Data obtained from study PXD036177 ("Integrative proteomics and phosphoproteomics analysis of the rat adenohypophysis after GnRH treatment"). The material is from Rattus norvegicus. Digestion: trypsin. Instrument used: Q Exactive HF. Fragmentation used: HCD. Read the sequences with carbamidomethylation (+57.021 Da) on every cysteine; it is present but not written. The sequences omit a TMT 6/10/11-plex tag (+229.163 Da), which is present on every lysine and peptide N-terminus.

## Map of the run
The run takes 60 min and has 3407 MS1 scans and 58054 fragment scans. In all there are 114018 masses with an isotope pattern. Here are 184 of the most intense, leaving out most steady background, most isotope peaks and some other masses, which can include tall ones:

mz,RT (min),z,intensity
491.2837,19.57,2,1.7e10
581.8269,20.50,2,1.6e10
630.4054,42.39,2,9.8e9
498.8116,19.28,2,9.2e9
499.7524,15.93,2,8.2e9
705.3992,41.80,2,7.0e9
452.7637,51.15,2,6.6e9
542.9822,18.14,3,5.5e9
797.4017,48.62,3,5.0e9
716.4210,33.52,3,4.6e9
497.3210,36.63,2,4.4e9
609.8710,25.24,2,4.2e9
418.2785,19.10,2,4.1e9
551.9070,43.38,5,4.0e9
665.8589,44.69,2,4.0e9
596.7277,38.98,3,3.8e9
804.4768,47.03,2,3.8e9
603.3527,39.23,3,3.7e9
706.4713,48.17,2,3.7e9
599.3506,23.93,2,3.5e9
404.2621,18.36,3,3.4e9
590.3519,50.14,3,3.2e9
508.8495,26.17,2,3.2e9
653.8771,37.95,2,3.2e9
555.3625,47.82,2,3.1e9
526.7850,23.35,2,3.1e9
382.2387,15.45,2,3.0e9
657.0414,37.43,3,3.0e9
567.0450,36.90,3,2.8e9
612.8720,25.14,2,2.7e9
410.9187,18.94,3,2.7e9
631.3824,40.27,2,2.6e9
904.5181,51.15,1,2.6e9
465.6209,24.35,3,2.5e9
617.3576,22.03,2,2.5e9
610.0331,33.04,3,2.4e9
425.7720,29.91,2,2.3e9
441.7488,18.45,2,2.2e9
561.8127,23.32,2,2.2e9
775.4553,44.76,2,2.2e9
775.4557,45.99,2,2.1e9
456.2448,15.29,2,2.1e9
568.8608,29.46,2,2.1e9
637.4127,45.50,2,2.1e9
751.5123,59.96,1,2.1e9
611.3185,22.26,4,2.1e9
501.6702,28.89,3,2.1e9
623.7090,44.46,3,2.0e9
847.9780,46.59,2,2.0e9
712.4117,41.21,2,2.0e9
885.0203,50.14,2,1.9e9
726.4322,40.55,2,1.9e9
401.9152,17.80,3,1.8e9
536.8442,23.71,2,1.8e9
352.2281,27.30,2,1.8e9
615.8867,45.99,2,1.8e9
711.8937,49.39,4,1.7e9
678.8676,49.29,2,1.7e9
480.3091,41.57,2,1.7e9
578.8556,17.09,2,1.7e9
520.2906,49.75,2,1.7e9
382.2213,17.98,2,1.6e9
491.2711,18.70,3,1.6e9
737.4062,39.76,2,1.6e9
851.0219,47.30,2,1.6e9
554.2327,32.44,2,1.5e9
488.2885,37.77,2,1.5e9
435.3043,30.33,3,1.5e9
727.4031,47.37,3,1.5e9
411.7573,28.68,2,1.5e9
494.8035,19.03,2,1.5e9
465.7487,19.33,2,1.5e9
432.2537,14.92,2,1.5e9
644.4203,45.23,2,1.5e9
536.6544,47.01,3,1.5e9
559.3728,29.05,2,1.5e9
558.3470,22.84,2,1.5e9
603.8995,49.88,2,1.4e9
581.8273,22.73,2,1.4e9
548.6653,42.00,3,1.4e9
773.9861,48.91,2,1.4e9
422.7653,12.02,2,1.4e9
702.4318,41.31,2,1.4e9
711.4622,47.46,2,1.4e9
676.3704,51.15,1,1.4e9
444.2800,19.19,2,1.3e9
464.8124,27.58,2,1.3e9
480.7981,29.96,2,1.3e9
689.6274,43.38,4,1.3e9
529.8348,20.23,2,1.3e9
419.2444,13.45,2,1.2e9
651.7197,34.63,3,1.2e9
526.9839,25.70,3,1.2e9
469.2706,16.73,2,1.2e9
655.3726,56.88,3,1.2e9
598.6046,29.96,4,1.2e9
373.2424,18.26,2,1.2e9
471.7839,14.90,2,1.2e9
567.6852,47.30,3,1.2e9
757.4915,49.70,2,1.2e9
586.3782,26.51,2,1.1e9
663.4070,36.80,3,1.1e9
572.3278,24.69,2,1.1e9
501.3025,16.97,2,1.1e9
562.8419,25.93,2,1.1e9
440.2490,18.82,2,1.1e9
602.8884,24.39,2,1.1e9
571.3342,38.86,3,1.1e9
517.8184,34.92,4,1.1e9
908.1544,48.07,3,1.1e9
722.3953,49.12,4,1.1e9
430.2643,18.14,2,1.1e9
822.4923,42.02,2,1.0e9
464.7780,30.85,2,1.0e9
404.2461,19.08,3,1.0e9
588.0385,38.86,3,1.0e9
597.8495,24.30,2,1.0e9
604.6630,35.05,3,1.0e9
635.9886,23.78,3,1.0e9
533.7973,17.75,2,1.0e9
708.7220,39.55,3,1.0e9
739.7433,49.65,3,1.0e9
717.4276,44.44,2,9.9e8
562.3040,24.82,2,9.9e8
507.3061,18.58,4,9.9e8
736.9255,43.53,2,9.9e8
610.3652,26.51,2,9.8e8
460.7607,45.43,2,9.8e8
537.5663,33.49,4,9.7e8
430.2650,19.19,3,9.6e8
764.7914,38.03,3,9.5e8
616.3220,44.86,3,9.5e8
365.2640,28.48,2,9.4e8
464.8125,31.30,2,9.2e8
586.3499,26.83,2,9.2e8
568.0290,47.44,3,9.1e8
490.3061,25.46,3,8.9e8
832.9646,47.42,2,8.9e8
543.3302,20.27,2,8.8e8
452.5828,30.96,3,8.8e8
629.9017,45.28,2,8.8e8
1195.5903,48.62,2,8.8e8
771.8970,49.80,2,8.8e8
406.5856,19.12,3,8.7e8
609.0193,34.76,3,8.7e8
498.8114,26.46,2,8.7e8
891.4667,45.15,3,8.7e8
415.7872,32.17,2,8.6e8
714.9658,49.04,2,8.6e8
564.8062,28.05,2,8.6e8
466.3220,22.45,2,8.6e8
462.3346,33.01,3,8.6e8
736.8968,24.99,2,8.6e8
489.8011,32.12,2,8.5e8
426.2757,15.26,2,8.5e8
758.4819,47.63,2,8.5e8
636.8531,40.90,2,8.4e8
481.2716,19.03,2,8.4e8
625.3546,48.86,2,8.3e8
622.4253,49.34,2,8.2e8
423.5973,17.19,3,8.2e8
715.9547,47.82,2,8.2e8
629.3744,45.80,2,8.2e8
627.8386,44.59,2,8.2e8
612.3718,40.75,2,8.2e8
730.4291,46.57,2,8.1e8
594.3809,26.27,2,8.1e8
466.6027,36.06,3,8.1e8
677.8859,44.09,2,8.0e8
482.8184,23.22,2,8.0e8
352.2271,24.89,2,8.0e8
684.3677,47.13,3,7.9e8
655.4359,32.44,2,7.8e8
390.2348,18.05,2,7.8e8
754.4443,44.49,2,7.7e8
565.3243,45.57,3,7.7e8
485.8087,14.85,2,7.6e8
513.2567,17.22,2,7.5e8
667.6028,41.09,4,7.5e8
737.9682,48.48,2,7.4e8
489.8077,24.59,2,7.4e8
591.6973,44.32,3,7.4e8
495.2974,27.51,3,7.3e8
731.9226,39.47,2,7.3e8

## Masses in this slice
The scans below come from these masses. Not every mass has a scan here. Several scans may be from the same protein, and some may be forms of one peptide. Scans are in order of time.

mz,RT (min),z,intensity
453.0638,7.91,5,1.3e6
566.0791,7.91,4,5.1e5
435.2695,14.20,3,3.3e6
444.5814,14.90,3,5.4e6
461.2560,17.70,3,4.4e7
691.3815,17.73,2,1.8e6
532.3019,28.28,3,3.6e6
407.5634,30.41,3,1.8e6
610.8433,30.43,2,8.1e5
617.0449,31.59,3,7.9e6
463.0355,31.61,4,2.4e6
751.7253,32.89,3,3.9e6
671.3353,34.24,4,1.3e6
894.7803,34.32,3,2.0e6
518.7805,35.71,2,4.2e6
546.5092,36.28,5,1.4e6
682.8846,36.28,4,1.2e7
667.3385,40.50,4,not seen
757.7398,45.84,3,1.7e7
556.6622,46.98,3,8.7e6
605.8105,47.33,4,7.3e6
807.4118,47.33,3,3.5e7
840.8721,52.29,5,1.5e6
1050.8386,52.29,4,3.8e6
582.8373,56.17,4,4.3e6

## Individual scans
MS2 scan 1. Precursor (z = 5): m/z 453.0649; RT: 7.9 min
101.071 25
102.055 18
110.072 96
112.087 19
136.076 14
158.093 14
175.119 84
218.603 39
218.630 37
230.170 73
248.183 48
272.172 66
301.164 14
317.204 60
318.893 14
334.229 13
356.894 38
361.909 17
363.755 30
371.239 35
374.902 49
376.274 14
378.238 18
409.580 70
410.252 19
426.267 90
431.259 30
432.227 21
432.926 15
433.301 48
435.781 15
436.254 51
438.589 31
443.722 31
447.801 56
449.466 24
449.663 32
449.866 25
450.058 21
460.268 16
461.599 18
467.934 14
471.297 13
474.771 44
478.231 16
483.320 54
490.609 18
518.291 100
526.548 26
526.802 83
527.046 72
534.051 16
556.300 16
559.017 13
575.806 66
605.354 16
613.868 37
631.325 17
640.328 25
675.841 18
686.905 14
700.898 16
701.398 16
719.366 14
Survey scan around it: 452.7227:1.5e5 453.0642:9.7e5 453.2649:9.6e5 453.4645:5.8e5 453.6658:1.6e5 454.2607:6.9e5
Peak labels: 175.119 y1+; 431.259 y5++; 474.771 y6++; 518.291 y7++; 575.806 y8++; 640.328 y9++; 675.841 y10++; 371.239 b6+++; 613.868 b7++; 409.580 b7+++; 438.589 b8+++; 700.898 b9++; 158.093 y1-NH3+; 631.325 y9-H2O++; 363.755 b2-NH3++; 447.801 b4-NH3++; 483.320 b5-NH3++; 605.354 b7-NH3++; 449.466 precursor-H2O^5; 449.663 precursor-NH3^5; 101.071 Q immonium; 102.055 E immonium; 112.087 R-NH3 immonium; 230.170 cleaved tag; 449.866 precursor-NH3^5 iso1; 701.398 b9++ iso1
Sequences that fit:
1. KRPAAEDSSSQNKR - 95%
Protein: Cyclin-dependent kinase inhibitor 1B (Cdkn1b, A0ABK0LCD0)

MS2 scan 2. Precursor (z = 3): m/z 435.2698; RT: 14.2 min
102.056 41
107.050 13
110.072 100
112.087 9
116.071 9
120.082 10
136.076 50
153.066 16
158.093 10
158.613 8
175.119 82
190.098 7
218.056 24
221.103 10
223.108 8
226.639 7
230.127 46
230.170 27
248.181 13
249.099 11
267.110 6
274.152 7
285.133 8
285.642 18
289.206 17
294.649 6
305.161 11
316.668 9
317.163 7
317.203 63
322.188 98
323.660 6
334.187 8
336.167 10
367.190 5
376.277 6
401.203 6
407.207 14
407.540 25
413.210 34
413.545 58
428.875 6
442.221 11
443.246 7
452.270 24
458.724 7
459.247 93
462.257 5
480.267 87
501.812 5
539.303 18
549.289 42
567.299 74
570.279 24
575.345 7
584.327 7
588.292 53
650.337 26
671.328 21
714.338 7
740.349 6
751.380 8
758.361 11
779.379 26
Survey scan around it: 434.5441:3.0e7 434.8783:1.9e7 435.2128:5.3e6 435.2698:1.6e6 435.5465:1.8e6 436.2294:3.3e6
Peak labels: none made
Sequences that fit: no confident match

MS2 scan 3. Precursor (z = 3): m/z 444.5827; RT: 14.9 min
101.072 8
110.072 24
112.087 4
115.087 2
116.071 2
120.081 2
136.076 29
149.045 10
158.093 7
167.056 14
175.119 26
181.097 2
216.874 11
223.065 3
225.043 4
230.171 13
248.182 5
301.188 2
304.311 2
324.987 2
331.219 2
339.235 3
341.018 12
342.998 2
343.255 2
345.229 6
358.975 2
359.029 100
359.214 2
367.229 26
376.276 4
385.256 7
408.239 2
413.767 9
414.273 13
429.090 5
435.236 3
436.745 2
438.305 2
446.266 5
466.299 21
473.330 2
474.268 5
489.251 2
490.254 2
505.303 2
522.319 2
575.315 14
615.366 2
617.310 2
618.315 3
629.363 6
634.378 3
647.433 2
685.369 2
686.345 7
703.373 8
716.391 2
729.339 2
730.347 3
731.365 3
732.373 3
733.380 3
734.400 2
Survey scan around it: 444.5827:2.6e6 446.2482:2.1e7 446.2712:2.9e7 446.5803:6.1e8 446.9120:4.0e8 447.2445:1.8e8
Peak labels: 175.119 y1+; 474.268 y4+; 575.315 y5+; 703.373 y6+; 367.229 b1+; 466.299 b2+; 629.363 b3+; 158.093 y1-NH3+; 685.369 y6-H2O+; 686.345 y6-NH3+; 339.235 a1+; 438.305 a2+; 101.072 Q immonium; 110.072 H immonium; 112.087 R-NH3 immonium; 136.076 Y immonium; 230.171 cleaved tag
Sequences that fit:
1. HVYQTEGIR - 99%
Protein: Solute carrier family 25 member 33 (Slc25a33, B2RZ89)

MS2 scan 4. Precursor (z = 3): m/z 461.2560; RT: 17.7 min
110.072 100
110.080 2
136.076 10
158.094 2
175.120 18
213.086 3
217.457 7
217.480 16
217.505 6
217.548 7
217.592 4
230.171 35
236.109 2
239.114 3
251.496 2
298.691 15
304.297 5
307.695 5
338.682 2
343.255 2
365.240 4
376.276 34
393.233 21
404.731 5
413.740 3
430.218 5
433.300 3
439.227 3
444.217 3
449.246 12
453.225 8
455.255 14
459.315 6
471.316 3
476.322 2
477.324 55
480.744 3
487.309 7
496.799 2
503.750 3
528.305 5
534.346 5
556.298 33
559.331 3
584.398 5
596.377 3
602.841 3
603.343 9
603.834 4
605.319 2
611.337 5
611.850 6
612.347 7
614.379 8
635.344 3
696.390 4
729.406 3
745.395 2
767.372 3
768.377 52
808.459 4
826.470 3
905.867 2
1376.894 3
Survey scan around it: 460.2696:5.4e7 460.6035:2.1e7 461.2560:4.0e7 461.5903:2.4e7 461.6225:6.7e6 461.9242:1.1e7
Peak labels: 376.276 y1+; 477.324 y2+; 614.379 y3+; 307.695 y3++; 729.406 y4+; 826.470 y5+; 413.740 y5++; 393.233 b1+; 556.298 b2+; 768.377 b4+; 453.225 b5++; 503.750 b6++; 459.315 y2-H2O+; 596.377 y3-H2O+; 298.691 y3-H2O++; 808.459 y5-H2O+; 404.731 y5-H2O++; 635.344 b3-H2O+; 444.217 b5-H2O++; 365.240 a1+; 528.305 a2+; 455.255 precursor-H2O+++; 213.086 PD internal; 239.114 HT internal; 110.072 H immonium; 136.076 Y immonium; 230.171 cleaved tag
Sequences that fit:
1. YYPDHTK - 99%
Protein: Protein O-mannosyl-transferase TMTC3 (Tmtc3, A6IG92)

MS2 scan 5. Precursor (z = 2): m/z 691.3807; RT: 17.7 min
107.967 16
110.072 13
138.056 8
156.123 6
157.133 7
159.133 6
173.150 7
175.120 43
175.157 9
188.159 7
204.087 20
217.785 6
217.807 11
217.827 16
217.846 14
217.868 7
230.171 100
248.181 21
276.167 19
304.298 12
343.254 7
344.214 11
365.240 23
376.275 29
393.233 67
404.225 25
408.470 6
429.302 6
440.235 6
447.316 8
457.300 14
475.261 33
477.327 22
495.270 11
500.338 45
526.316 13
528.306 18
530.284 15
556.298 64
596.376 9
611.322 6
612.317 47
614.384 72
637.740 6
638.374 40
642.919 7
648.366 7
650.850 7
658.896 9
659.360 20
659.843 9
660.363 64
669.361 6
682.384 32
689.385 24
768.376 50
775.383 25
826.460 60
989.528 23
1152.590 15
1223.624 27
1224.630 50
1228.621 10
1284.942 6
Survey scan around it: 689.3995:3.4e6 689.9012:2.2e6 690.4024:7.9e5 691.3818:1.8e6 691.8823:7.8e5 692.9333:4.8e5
Same neutral mass as scan 4, in a different charge state and at about the same time. Recurring here: scan 4's b1+, b2+, b4+, y1+, y2+, y3+ and y5+.
Peak labels: 376.275 y1+; 477.327 y2+; 614.384 y3+; 826.460 y5+; 989.528 y6+; 495.270 y6++; 393.233 b1+; 556.298 b2+; 768.376 b4+; 596.376 y3-H2O+; 365.240 a1+; 528.306 a2+; 682.384 precursor-H2O++; 110.072 H immonium; 230.171 cleaved tag
Sequences that fit:
1. YYPDHTK - 98%
Protein: Protein O-mannosyl-transferase TMTC3 (Tmtc3, A6IG92)

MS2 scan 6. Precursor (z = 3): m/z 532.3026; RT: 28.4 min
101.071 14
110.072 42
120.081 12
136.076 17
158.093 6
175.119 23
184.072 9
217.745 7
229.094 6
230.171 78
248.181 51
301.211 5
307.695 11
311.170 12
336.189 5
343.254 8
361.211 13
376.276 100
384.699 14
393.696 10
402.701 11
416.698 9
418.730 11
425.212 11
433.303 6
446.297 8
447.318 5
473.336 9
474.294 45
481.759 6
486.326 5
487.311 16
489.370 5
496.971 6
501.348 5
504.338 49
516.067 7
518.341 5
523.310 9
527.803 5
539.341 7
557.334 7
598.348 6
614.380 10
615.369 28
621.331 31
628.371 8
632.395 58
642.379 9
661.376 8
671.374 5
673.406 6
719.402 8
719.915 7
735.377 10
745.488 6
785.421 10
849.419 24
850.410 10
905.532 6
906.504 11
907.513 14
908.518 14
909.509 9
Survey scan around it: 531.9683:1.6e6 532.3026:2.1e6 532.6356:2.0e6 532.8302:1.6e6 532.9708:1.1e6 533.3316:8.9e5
Peak labels: 376.276 y1+; 504.338 y2+; 632.395 y3+; 745.488 y4+; 361.211 b1+; 474.294 b2+; 621.331 b3+; 735.377 b4+; 849.419 b5+; 486.326 y2-H2O+; 487.311 y2-NH3+; 615.369 y3-NH3+; 557.334 b3-CH4SO+; 671.374 b4-CH4SO+; 785.421 b5-CH4SO+; 446.297 a2+; 101.071 Q immonium; 230.171 cleaved tag
Sequences that fit:
1. MIM[Oxidation]NNIQQK with an M+1 precursor - 99%
Protein: SEC24 homolog D, COPII coat complex component (ENSRNOG00000070921, A0A8I6AII2)

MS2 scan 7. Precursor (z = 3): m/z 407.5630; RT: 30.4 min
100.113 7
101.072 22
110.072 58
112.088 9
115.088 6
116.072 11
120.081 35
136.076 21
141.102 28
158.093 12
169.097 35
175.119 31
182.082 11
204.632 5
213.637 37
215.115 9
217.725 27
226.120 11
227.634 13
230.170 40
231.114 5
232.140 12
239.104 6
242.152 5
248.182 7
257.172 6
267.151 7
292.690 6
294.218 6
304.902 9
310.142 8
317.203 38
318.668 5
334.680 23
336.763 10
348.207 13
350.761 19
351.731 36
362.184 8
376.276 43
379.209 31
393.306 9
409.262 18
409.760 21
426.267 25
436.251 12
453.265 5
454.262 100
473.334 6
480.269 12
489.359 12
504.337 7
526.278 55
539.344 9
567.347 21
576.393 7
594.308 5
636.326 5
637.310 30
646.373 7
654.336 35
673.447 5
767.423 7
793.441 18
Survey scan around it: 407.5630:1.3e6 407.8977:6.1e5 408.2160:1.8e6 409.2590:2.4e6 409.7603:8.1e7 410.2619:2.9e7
Peak labels: 175.119 y1+; 232.140 y2+; 379.209 y3+; 526.278 y4+; 654.336 y5+; 767.423 y6+; 317.203 b1+; 454.262 b2+; 227.634 b2++; 567.347 b3+; 348.207 b4++; 158.093 y1-NH3+; 215.115 y2-NH3+; 362.184 y3-NH3+; 637.310 y5-NH3+; 436.251 b2-H2O+; 426.267 a2+; 539.344 a3+; 242.152 LQ internal; 101.072 Q immonium; 110.072 H immonium; 112.088 R-NH3 immonium; 120.081 F immonium; 230.170 cleaved tag
Sequences that fit:
1. SHLQFFGR - 99%
Protein: Integrin alpha-2 (Itga2, A0A0G2K470)

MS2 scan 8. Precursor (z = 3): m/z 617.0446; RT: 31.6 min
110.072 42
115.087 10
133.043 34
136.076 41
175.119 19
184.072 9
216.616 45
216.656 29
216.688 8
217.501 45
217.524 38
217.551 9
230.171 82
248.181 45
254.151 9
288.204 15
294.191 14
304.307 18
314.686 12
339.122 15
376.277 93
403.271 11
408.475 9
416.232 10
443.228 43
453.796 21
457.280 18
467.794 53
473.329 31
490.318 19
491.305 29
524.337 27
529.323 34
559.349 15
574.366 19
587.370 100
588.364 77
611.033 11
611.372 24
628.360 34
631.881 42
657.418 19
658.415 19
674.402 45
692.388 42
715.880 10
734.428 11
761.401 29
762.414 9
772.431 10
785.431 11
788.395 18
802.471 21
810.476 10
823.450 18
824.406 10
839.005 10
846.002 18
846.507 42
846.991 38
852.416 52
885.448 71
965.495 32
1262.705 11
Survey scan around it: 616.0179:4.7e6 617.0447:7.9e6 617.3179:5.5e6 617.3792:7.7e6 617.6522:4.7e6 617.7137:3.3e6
Peak labels: 376.277 y1+; 490.318 y2+; 587.370 y3+; 294.191 y3++; 674.402 y4+; 802.471 y5+; 1262.705 y9+; 403.271 b3++; 467.794 b4++; 524.337 b5++; 588.364 b6++; 631.881 b7++; 785.431 y5-NH3+; 611.033 precursor-H2O+++; 611.372 precursor-NH3+++; 230.171 cleaved tag
Sequences that fit:
1. KFAELQSPNK - 99%
Protein: Cytosolic non-specific dipeptidase (Cndp2, Q6Q0N1)
Further peaks fit a co-eluting peptide: GELYCLPCHDK, charge 3, m/z 617.32; its peaks: 416.232 b2+; 491.305 y2+; 529.323 b3+; 628.360 y3+; 692.388 b4+; 788.395 y4+; 852.416 b5+; 885.448 y5+; 965.495 b6+

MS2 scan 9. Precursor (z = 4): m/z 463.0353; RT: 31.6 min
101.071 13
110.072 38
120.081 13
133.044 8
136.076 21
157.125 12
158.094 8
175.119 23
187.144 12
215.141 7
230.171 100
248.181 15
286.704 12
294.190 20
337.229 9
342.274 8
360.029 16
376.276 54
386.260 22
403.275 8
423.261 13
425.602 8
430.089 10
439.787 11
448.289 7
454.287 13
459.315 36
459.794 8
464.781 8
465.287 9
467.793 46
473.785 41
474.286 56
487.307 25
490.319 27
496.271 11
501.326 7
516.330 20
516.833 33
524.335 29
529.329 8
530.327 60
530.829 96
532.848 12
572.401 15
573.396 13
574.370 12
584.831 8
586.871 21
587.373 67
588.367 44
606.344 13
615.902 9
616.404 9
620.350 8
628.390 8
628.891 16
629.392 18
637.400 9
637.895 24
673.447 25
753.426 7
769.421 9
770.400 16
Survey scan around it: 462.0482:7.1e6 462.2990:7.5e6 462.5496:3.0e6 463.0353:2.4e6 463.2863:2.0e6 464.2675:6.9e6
The same neutral mass as scan 8, at another charge and at about the same time. Shared peaks include scan 8's b3++, b4++, b5++, b6++, y1+, y2+, y3+ and y3++.
Peak labels: 376.276 y1+; 490.319 y2+; 587.373 y3+; 294.190 y3++; 403.275 b3++; 467.793 b4++; 524.335 b5++; 588.367 b6++; 101.071 Q immonium; 120.081 F immonium; 230.171 cleaved tag
Sequences that fit:
1. KFAELQSPNK - 99%
Protein: Cytosolic non-specific dipeptidase (Cndp2, Q6Q0N1)

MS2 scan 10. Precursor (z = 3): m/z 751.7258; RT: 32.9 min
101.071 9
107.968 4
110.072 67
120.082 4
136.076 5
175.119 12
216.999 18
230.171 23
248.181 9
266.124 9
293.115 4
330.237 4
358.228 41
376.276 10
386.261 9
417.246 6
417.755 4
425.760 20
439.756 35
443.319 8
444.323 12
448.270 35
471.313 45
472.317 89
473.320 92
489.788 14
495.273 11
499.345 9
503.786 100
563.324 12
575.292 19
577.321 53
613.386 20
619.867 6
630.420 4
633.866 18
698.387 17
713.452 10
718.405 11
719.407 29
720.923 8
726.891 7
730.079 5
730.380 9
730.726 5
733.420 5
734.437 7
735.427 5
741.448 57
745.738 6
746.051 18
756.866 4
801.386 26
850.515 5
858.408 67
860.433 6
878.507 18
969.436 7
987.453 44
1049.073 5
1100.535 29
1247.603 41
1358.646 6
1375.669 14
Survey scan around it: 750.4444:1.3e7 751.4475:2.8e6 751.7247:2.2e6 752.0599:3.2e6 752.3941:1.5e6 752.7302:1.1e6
Peak labels: 175.119 y1+; 575.292 y6+; 801.386 y8+; 858.408 y9+; 987.453 y10+; 1100.535 y11+; 1247.603 y12+; 1375.669 y13+; 756.866 y14++; 386.261 b2+; 499.345 b3+; 613.386 b4+; 741.448 b5+; 878.507 b6+; 439.756 b6++; 503.786 b7++; 577.321 b8++; 633.866 b9++; 698.387 b10++; 726.891 b11++; 969.436 y10-H2O+; 1358.646 y13-NH3+; 495.273 b7-NH3++; 713.452 a5+; 850.515 a6+; 746.051 precursor-NH3+++; 266.124 QH internal; 101.071 Q immonium; 110.072 H immonium; 120.082 F immonium; 230.171 cleaved tag
Sequences that fit:
1. GVLNQHQFLEGPEGTGNAR - 99%
Protein: Integrin alpha-2 (Itga2, A0A0G2K470)

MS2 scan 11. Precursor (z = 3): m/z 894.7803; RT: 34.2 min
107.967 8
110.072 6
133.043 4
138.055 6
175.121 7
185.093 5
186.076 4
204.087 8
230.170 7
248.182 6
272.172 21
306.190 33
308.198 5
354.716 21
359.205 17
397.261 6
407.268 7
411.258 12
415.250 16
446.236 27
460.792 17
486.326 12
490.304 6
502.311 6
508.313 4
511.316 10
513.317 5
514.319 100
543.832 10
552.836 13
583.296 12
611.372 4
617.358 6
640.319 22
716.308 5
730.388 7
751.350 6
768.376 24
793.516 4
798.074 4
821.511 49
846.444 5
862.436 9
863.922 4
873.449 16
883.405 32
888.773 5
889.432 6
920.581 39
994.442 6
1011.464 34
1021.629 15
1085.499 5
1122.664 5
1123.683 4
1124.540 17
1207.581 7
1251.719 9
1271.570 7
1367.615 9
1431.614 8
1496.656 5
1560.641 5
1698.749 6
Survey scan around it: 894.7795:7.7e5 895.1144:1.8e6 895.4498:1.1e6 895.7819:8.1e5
Peak labels: 175.121 y1+; 272.172 y2+; 359.205 y3+; 446.236 y4+; 583.296 y5+; 640.319 y6+; 768.376 y7+; 883.405 y8+; 1011.464 y9+; 1124.540 y10+; 1271.570 y11+; 1431.614 y12+; 716.308 y12++; 1560.641 y13+; 415.250 b2+; 514.319 b3+; 611.372 b4+; 821.511 b6+; 920.581 b7+; 1021.629 b8+; 1122.664 b9+; 1251.719 b10+; 751.350 y7-NH3+; 994.442 y9-NH3+; 1207.581 y11-CH4SO+; 1367.615 y12-CH4SO+; 1496.656 y13-CH4SO+; 1698.749 y15-CH4SO+; 486.326 a3+; 793.516 a6+; 873.449 precursor-CH4SO+++; 888.773 precursor-H2O+++; 185.093 SP internal; 308.198 PPL internal; 407.268 VPPL internal; 411.258 PLVT internal; 508.313 PPLVT internal; 110.072 H immonium; 133.043 C(cam) immonium; 230.170 cleaved tag
Sequences that fit:
1. GQVPPLVTTECM[Oxidation]IQDQGHSSPR - 99%
Protein: SEC24 homolog D, COPII coat complex component (ENSRNOG00000070921, A0A8I6AII2)

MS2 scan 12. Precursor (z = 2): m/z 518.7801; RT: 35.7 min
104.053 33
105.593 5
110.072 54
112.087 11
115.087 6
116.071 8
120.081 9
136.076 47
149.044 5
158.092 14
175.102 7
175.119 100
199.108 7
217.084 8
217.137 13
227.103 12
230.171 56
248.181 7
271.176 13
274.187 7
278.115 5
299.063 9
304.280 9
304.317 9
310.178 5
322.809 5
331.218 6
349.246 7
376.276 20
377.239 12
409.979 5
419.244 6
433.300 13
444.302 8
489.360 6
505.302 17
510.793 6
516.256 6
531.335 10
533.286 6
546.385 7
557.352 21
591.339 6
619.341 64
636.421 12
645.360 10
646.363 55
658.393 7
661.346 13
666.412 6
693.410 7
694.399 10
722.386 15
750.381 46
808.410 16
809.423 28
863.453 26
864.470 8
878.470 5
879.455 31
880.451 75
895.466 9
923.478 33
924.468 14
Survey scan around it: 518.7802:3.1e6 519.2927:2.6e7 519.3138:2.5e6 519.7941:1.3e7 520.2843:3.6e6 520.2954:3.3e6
Peak labels: none made
Sequences that fit: unknown

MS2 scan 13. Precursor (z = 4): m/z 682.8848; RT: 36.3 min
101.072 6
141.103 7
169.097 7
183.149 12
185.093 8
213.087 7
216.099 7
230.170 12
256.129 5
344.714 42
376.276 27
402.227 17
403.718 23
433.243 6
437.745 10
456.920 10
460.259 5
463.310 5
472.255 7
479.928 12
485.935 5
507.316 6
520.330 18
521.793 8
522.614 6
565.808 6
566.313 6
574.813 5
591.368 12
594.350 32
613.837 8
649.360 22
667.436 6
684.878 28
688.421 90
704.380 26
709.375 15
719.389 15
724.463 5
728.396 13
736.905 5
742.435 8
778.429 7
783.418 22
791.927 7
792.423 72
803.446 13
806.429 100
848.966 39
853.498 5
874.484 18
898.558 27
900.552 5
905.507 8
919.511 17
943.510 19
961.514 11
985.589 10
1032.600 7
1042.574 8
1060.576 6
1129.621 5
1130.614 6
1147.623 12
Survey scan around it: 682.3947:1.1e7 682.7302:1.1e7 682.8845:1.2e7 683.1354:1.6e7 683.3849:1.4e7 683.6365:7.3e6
Peak labels: 376.276 y1+; 507.316 y2+; 594.350 y3+; 709.375 y4+; 806.429 y5+; 403.718 y5++; 919.511 y6+; 460.259 y6++; 1032.600 y7+; 521.793 b5++; 613.837 b7++; 649.360 b8++; 433.243 b8+++; 684.878 b9++; 456.920 b9+++; 728.396 b10++; 485.935 b10+++; 792.423 b11++; 848.966 b12++; 566.313 b12+++; 905.507 b13++; 719.389 b10-H2O++; 783.418 b11-H2O++; 185.093 SP internal; 213.087 PD internal; 216.099 SQ internal; 256.129 ASP internal; 101.072 Q immonium; 230.170 cleaved tag
Sequences that fit:
1. KHCASPSAASQLILPDSMK - 99%
Protein: SEC24 homolog D, COPII coat complex component (ENSRNOG00000070921, A0A8I6AII2)

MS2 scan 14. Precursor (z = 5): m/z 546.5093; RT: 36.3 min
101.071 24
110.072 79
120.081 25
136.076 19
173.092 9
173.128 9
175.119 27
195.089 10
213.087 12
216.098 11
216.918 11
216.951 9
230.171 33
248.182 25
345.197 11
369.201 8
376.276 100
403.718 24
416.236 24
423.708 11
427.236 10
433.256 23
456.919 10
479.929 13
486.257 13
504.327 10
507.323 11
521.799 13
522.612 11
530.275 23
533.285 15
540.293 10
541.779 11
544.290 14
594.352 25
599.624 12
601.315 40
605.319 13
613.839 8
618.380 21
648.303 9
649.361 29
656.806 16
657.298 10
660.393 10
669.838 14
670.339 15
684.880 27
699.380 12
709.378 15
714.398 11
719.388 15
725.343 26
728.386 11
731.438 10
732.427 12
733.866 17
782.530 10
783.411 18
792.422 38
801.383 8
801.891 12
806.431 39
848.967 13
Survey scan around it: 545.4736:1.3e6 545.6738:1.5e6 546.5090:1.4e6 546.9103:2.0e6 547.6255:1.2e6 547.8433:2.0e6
Same neutral mass as scan 13, in a different charge state and at about the same time. The peaks in common include scan 13's b11++, b12++, y1+, y2+, y3+, y4+, y5+ and y5++.
Peak labels: 376.276 y1+; 507.323 y2+; 594.352 y3+; 709.378 y4+; 806.431 y5+; 403.718 y5++; 521.799 b5++; 613.839 b7++; 649.361 b8++; 684.880 b9++; 456.919 b9+++; 728.386 b10++; 792.422 b11++; 848.967 b12++; 605.319 b7-NH3++; 719.388 b10-H2O++; 783.411 b11-H2O++; 213.087 PD internal; 216.098 SQ internal; 101.071 Q immonium; 110.072 H immonium; 230.171 cleaved tag
Sequences that fit:
1. KHCASPSAASQLILPDSMK - 99%
Protein: SEC24 homolog D, COPII coat complex component (ENSRNOG00000070921, A0A8I6AII2)

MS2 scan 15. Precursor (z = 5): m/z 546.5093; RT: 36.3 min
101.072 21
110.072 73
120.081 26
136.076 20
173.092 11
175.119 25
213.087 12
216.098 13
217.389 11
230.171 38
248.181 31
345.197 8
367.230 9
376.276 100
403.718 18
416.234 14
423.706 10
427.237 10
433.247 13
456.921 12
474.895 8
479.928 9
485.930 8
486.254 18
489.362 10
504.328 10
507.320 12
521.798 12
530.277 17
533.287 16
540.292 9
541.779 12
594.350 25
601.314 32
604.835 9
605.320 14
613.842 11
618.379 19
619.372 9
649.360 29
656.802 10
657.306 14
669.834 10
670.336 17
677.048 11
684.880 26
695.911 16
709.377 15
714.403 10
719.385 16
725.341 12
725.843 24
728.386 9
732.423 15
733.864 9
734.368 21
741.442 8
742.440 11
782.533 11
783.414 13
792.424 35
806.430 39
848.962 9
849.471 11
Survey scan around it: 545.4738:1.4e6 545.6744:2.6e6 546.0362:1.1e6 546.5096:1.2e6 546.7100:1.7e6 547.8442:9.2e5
Same precursor as scan 14 and at about the same time. Recurring here: that scan's b11++, b12++, y1+, y2+, y3+, y4+, y5+ and y5++.
Peak labels: 376.276 y1+; 507.320 y2+; 594.350 y3+; 709.377 y4+; 806.430 y5+; 403.718 y5++; 521.798 b5++; 613.842 b7++; 649.360 b8++; 684.880 b9++; 456.921 b9+++; 485.930 b10+++; 792.424 b11++; 848.962 b12++; 604.835 b7-H2O++; 719.385 b10-H2O++; 783.414 b11-H2O++; 213.087 PD internal; 216.098 SQ internal; 101.072 Q immonium; 110.072 H immonium; 230.171 cleaved tag; 849.471 b12++ iso1
Sequences that fit:
1. KHCASPSAASQLILPDSMK - 98%
Protein: SEC24 homolog D, COPII coat complex component (ENSRNOG00000070921, A0A8I6AII2)

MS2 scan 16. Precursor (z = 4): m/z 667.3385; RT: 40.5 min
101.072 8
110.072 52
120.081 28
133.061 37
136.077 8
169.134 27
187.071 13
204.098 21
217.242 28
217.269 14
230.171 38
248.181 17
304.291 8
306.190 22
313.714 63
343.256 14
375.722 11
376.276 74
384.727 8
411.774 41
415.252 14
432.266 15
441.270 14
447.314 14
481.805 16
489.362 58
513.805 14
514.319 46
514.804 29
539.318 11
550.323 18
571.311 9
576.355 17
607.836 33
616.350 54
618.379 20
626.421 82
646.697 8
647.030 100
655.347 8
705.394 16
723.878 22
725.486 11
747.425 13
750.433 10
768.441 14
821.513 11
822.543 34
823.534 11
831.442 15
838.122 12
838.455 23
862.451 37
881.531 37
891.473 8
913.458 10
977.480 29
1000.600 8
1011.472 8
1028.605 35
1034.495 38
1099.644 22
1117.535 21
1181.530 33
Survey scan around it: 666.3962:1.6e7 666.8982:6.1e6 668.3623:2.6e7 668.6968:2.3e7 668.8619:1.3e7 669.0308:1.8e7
Compared with scan 11, this peptide measures about 15.99 Da lighter. Shared peaks include scan 11's b2+, b3+, b6+ and y9+.
Peak labels: 1011.472 y9+; 415.252 b2+; 514.319 b3+; 821.513 b6+; 1117.535 y20-H2O++; 101.072 Q immonium; 110.072 H immonium; 230.171 cleaved tag
Sequences that fit:
1. GQVPPLVTTECMIQDQGHSSPR - 60%
2. something else - 40%
Protein: SEC24 homolog D, COPII coat complex component (ENSRNOG00000070921, A0A8I6AII2), if the peptide is right

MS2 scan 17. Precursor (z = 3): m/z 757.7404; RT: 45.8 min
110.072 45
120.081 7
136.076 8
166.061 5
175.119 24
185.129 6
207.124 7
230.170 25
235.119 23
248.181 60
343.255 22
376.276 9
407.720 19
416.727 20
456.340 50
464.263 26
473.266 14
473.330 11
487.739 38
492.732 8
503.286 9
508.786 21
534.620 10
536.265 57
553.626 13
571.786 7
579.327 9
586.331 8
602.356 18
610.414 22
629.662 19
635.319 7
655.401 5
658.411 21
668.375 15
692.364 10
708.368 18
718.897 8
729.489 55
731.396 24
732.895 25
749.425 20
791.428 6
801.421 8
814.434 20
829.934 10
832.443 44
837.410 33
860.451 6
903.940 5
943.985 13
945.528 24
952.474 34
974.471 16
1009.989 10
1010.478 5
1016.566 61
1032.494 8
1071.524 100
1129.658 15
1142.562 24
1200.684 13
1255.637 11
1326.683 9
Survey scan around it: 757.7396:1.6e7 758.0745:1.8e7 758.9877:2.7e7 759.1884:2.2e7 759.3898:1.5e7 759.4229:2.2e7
Peak labels: 175.119 y1+; 579.327 y4+; 708.368 y5+; 837.410 y6+; 974.471 y7+; 487.739 y7++; 1071.524 y8+; 536.265 y8++; 1142.562 y9+; 571.786 y9++; 1255.637 y10+; 1326.683 y11+; 503.286 b2+; 602.356 b3+; 731.396 b4+; 832.443 b5+; 945.528 b6+; 1016.566 b7+; 1129.658 b8+; 1200.684 b9+; 814.434 b5-H2O+; 185.129 LA internal; 207.124 PH-CO internal; 235.119 PH internal; 110.072 H immonium; 136.076 Y immonium; 230.170 cleaved tag
Sequences that fit:
1. CLVETLALAPHEEYIQR - 95%
Protein: Protein O-mannosyl-transferase TMTC3 (Tmtc3, A6IG92)

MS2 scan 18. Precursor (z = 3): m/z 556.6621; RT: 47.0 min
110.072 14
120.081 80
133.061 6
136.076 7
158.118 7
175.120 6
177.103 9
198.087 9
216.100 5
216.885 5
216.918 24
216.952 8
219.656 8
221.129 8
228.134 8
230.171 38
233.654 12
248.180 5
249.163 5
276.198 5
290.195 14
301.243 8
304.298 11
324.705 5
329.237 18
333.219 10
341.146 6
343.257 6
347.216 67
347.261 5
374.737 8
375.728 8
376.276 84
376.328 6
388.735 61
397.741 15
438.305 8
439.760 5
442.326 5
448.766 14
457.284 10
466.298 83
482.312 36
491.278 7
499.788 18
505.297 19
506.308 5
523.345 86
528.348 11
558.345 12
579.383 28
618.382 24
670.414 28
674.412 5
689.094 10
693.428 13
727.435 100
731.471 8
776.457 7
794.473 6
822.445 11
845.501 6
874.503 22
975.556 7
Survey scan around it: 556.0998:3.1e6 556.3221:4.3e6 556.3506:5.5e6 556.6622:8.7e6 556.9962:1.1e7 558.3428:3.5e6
Peak labels: 376.276 y1+; 523.345 y2+; 670.414 y3+; 727.435 y4+; 874.503 y5+; 975.556 y6+; 329.237 b1+; 466.298 b2+; 233.654 b2++; 579.383 b3+; 290.195 b3++; 693.428 b4+; 347.216 b4++; 794.473 b5+; 397.741 b5++; 499.788 b7++; 776.457 b5-H2O+; 388.735 b5-H2O++; 301.243 a1+; 438.305 a2+; 198.087 NT-H2O internal; 216.100 NT internal; 228.134 LN internal; 110.072 H immonium; 120.081 F immonium; 230.171 cleaved tag
Sequences that fit:
1. VHLNTFGFFK - 99%
Protein: Protein GPR107 (Gpr107, D3ZWZ9)

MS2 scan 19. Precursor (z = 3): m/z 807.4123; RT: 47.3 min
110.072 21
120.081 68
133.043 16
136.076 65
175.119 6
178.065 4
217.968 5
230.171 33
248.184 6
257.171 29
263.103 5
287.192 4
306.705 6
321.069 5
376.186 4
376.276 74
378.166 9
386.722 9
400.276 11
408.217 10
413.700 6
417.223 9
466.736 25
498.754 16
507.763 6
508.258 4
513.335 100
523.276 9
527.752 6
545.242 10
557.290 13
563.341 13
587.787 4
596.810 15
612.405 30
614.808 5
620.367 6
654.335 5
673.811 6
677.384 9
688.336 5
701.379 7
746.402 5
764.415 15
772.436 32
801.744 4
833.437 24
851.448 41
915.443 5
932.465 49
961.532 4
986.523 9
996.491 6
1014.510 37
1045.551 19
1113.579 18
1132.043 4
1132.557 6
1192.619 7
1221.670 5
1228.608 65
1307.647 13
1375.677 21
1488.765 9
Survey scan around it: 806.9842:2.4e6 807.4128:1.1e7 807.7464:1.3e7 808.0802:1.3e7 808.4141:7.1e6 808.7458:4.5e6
Peak labels: 376.276 y1+; 513.335 y2+; 257.171 y2++; 612.405 y3+; 306.705 y3++; 772.436 y4+; 386.722 y4++; 932.465 y5+; 466.736 y5++; 1045.551 y6+; 523.276 y6++; 1192.619 y7+; 596.810 y7++; 1307.647 y8+; 287.192 b1+; 400.276 b2+; 563.341 b3+; 620.367 b4+; 677.384 b5+; 764.415 b6+; 851.448 b7+; 1014.510 b8+; 1113.579 b9+; 1228.608 b10+; 1375.677 b11+; 1488.765 b12+; 915.443 y5-NH3+; 746.402 b6-H2O+; 833.437 b7-H2O+; 996.491 b8-H2O+; 986.523 a8+; 263.103 DF internal; 321.069 CC internal; 376.186 DFL internal; 378.166 YVD internal; 110.072 H immonium; 120.081 F immonium; 133.043 C(cam) immonium; 136.076 Y immonium; 230.171 cleaved tag
Sequences that fit:
1. GLYGGSSYVDFLCCVHK - 99%
Protein: SEC24 homolog D, COPII coat complex component (ENSRNOG00000070921, A0A8I6AII2)

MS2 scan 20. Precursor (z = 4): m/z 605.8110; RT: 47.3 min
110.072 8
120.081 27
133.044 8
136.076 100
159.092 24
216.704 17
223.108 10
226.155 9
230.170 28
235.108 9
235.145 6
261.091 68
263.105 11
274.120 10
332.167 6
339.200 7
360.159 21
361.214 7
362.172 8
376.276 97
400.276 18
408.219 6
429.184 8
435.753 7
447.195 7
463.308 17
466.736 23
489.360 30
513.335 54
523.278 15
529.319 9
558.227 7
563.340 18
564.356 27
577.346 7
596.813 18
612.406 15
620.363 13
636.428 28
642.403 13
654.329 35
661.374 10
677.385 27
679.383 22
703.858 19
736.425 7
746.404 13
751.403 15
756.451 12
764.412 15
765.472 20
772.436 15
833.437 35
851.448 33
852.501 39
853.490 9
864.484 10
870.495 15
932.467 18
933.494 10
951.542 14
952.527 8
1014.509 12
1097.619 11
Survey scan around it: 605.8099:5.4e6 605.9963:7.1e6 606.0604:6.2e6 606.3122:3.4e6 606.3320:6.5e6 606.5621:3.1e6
Same neutral mass as scan 19, at another charge and at about the same time. The peaks in common include scan 19's y1+, y2+, y3+, y4+, y5+, y5++, y6++ and y7++.
Peak labels: 376.276 y1+; 513.335 y2+; 612.406 y3+; 772.436 y4+; 932.467 y5+; 466.736 y5++; 523.278 y6++; 596.813 y7++; 654.329 y8++; 703.858 y9++; 400.276 b2+; 563.340 b3+; 620.363 b4+; 677.385 b5+; 764.412 b6+; 851.448 b7+; 1014.509 b8+; 746.404 b6-H2O+; 833.437 b7-H2O+; 736.425 a6+; 235.108 DF-CO internal; 263.105 DF internal; 274.120 LC internal; 362.172 VDF internal; 110.072 H immonium; 120.081 F immonium; 133.044 C(cam) immonium; 136.076 Y immonium; 230.170 cleaved tag
Sequences that fit:
1. GLYGGSSYVDFLCCVHK - 99%
Protein: SEC24 homolog D, COPII coat complex component (ENSRNOG00000070921, A0A8I6AII2)

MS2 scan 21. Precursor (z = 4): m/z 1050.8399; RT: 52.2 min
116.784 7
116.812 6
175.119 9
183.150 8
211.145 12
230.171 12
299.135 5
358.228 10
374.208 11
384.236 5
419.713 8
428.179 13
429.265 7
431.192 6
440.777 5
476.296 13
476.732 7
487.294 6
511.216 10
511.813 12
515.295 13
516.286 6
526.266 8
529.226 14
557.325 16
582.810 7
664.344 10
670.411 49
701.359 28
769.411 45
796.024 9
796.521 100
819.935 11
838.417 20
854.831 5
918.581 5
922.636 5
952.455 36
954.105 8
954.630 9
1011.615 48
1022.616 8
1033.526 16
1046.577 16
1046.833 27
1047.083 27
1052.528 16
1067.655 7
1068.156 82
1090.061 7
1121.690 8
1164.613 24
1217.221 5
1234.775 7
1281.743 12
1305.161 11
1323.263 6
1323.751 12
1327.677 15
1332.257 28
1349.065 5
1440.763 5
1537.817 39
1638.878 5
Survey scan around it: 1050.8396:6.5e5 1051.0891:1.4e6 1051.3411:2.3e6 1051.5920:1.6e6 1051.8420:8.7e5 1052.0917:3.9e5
Peak labels: 175.119 y1+; 515.295 y5+; 701.359 y7+; 838.417 y8+; 419.713 y8++; 952.455 y9+; 476.732 y9++; 526.266 y10++; 1164.613 y11+; 582.810 y11++; 1327.677 y12+; 664.344 y12++; 1440.763 y13+; 1537.817 y14+; 769.411 y14++; 1638.878 y15+; 819.935 y15++; 1033.526 y19++; 1090.061 y20++; 1305.161 y24++; 358.228 b1+; 429.265 b2+; 557.325 b3+; 670.411 b4+; 1022.616 b8+; 1121.690 b9+; 1234.775 b10+; 796.521 b11++; 918.581 b13++; 954.105 b14++; 1011.615 b15++; 1068.156 b16++; 1217.221 b19++; 1281.743 b20++; 1332.257 b21++; 1323.263 b21-H2O++; 1323.751 b21-NH3++; 1046.577 precursor-NH3++++; 183.150 IP-CO internal; 211.145 IP internal; 299.135 PSN internal; 374.208 PLY internal; 428.179 PSNE internal; 431.192 PFAD internal; 487.294 PLYL internal; 529.226 PSNET internal; 230.171 cleaved tag; 1046.833 precursor-NH3++++ iso1; 1047.083 precursor-NH3++++ iso2
Sequences that fit:
1. QAQIPLAAVIKPFADIPSNETPLYLVNHGESGPVR - 99%
Protein: SEC24 homolog D, COPII coat complex component (ENSRNOG00000070921, A0A8I6AII2)

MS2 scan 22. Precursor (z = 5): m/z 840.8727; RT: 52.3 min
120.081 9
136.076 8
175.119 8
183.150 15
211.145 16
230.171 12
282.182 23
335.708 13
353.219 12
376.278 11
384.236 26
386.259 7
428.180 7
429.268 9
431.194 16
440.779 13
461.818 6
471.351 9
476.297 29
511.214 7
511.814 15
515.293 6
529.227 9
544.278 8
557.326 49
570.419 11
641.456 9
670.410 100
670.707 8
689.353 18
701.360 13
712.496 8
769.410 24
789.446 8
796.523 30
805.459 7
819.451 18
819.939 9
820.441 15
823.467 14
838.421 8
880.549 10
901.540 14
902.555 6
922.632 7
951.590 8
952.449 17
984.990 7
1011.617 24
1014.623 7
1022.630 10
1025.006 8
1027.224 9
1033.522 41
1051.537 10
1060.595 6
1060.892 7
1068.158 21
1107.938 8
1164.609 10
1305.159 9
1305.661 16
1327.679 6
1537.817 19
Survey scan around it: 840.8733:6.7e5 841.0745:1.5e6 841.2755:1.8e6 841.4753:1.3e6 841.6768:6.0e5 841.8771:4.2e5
Same neutral mass as scan 21, at another charge and at about the same time. The peaks in common include that scan's y8+, y11+, y12+, y14+, y14++, y15++, y19++ and y24++.
Peak labels: 175.119 y1+; 515.293 y5+; 701.360 y7+; 838.421 y8+; 1051.537 y10+; 1164.609 y11+; 1327.679 y12+; 1537.817 y14+; 769.410 y14++; 819.939 y15++; 984.990 y18++; 1033.522 y19++; 689.353 y19+++; 1305.159 y24++; 1027.224 y26+++; 429.268 b2+; 557.326 b3+; 670.410 b4+; 880.549 b6+; 951.590 b7+; 1022.630 b8+; 796.523 b11++; 1011.617 b15++; 1068.158 b16++; 1025.006 y19-NH3++; 183.150 IP-CO internal; 211.145 IP internal; 282.182 PLA internal; 353.219 PLAA internal; 428.180 PSNE internal; 431.194 PFAD internal; 471.351 IK internal; 529.227 PSNET internal; 544.278 PFADI internal; 570.419 VIK internal; 641.456 AVIK internal; 120.081 F immonium; 136.076 Y immonium; 230.171 cleaved tag; 820.441 y15++ iso1; 1305.661 y24++ iso1
Sequences that fit:
1. QAQIPLAAVIKPFADIPSNETPLYLVNHGESGPVR - 99%
Protein: SEC24 homolog D, COPII coat complex component (ENSRNOG00000070921, A0A8I6AII2)

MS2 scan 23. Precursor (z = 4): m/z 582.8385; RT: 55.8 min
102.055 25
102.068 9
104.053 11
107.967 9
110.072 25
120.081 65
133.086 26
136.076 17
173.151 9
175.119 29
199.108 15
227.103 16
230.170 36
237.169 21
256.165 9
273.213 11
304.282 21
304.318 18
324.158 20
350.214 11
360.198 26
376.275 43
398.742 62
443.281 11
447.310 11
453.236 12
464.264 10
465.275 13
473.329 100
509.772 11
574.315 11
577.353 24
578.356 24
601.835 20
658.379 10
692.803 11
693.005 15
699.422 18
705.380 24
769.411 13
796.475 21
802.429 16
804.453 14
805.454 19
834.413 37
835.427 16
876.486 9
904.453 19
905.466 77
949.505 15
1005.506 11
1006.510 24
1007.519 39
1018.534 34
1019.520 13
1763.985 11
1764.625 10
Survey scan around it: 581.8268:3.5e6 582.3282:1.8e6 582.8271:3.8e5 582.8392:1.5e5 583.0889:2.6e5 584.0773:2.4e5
Peak labels: none made
Sequences that fit: not identified

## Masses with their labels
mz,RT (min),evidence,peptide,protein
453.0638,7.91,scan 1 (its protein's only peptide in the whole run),KRPAAEDSSSQNKR,Cdkn1b (rests on one peptide)
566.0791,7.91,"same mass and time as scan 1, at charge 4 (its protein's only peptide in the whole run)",KRPAAEDSSSQNKR,Cdkn1b (rests on one peptide)
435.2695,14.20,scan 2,unlabelled,-
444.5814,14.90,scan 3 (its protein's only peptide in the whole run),HVYQTEGIR,Slc25a33 (rests on one peptide)
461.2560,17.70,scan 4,YYPDHTK,Tmtc3
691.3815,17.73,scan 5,YYPDHTK,Tmtc3
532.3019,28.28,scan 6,MIM[Oxidation]NNIQQK with an M+1 precursor,"SEC24 homolog D, COPII coat complex component (A0A8I6AII2)"
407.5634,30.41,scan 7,SHLQFFGR,Itga2
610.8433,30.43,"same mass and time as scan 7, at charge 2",SHLQFFGR,Itga2
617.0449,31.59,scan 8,KFAELQSPNK,Cndp2
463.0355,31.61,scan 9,KFAELQSPNK,Cndp2
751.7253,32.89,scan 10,GVLNQHQFLEGPEGTGNAR,Itga2
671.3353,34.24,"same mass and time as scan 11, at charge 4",GQVPPLVTTECM[Oxidation]IQDQGHSSPR,"SEC24 homolog D, COPII coat complex component (A0A8I6AII2)"
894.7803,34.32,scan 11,GQVPPLVTTECM[Oxidation]IQDQGHSSPR,"SEC24 homolog D, COPII coat complex component (A0A8I6AII2)"
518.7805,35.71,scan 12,unlabelled,-
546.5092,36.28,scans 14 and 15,KHCASPSAASQLILPDSMK,"SEC24 homolog D, COPII coat complex component (A0A8I6AII2)"
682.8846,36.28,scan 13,KHCASPSAASQLILPDSMK,"SEC24 homolog D, COPII coat complex component (A0A8I6AII2)"
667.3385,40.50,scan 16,GQVPPLVTTECMIQDQGHSSPR (uncertain),"SEC24 homolog D, COPII coat complex component (A0A8I6AII2), if the peptide is right"
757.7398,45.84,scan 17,CLVETLALAPHEEYIQR,Tmtc3
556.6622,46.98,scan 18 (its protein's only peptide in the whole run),VHLNTFGFFK,Gpr107 (rests on one peptide)
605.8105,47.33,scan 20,GLYGGSSYVDFLCCVHK,"SEC24 homolog D, COPII coat complex component (A0A8I6AII2)"
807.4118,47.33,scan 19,GLYGGSSYVDFLCCVHK,"SEC24 homolog D, COPII coat complex component (A0A8I6AII2)"
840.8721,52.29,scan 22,QAQIPLAAVIKPFADIPSNETPLYLVNHGESGPVR,"SEC24 homolog D, COPII coat complex component (A0A8I6AII2)"
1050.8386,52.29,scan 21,QAQIPLAAVIKPFADIPSNETPLYLVNHGESGPVR,"SEC24 homolog D, COPII coat complex component (A0A8I6AII2)"
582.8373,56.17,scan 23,unlabelled,-

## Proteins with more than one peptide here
- Scans 4, 5 and 17: 2 peptides of Protein O-mannosyl-transferase TMTC3 (Tmtc3, A6IG92). These scans cover residues 736-742 and 798-814 of its 920 residues.
- Scans 6, 11, 13, 14, 15, 19, 20, 21 and 22: 5 peptides of SEC24 homolog D, COPII coat complex component (ENSRNOG00000070921, A0A8I6AII2). These scans cover residues 309-330, 348-382, 842-860, 992-1000 and 1029-1045 of its 1052 residues. Scan 16 may belong here too.
- Scans 7 and 10: 2 peptides of Integrin alpha-2 (Itga2, A0A0G2K470). These scans cover residues 532-550 and 610-617 of its 1178 residues.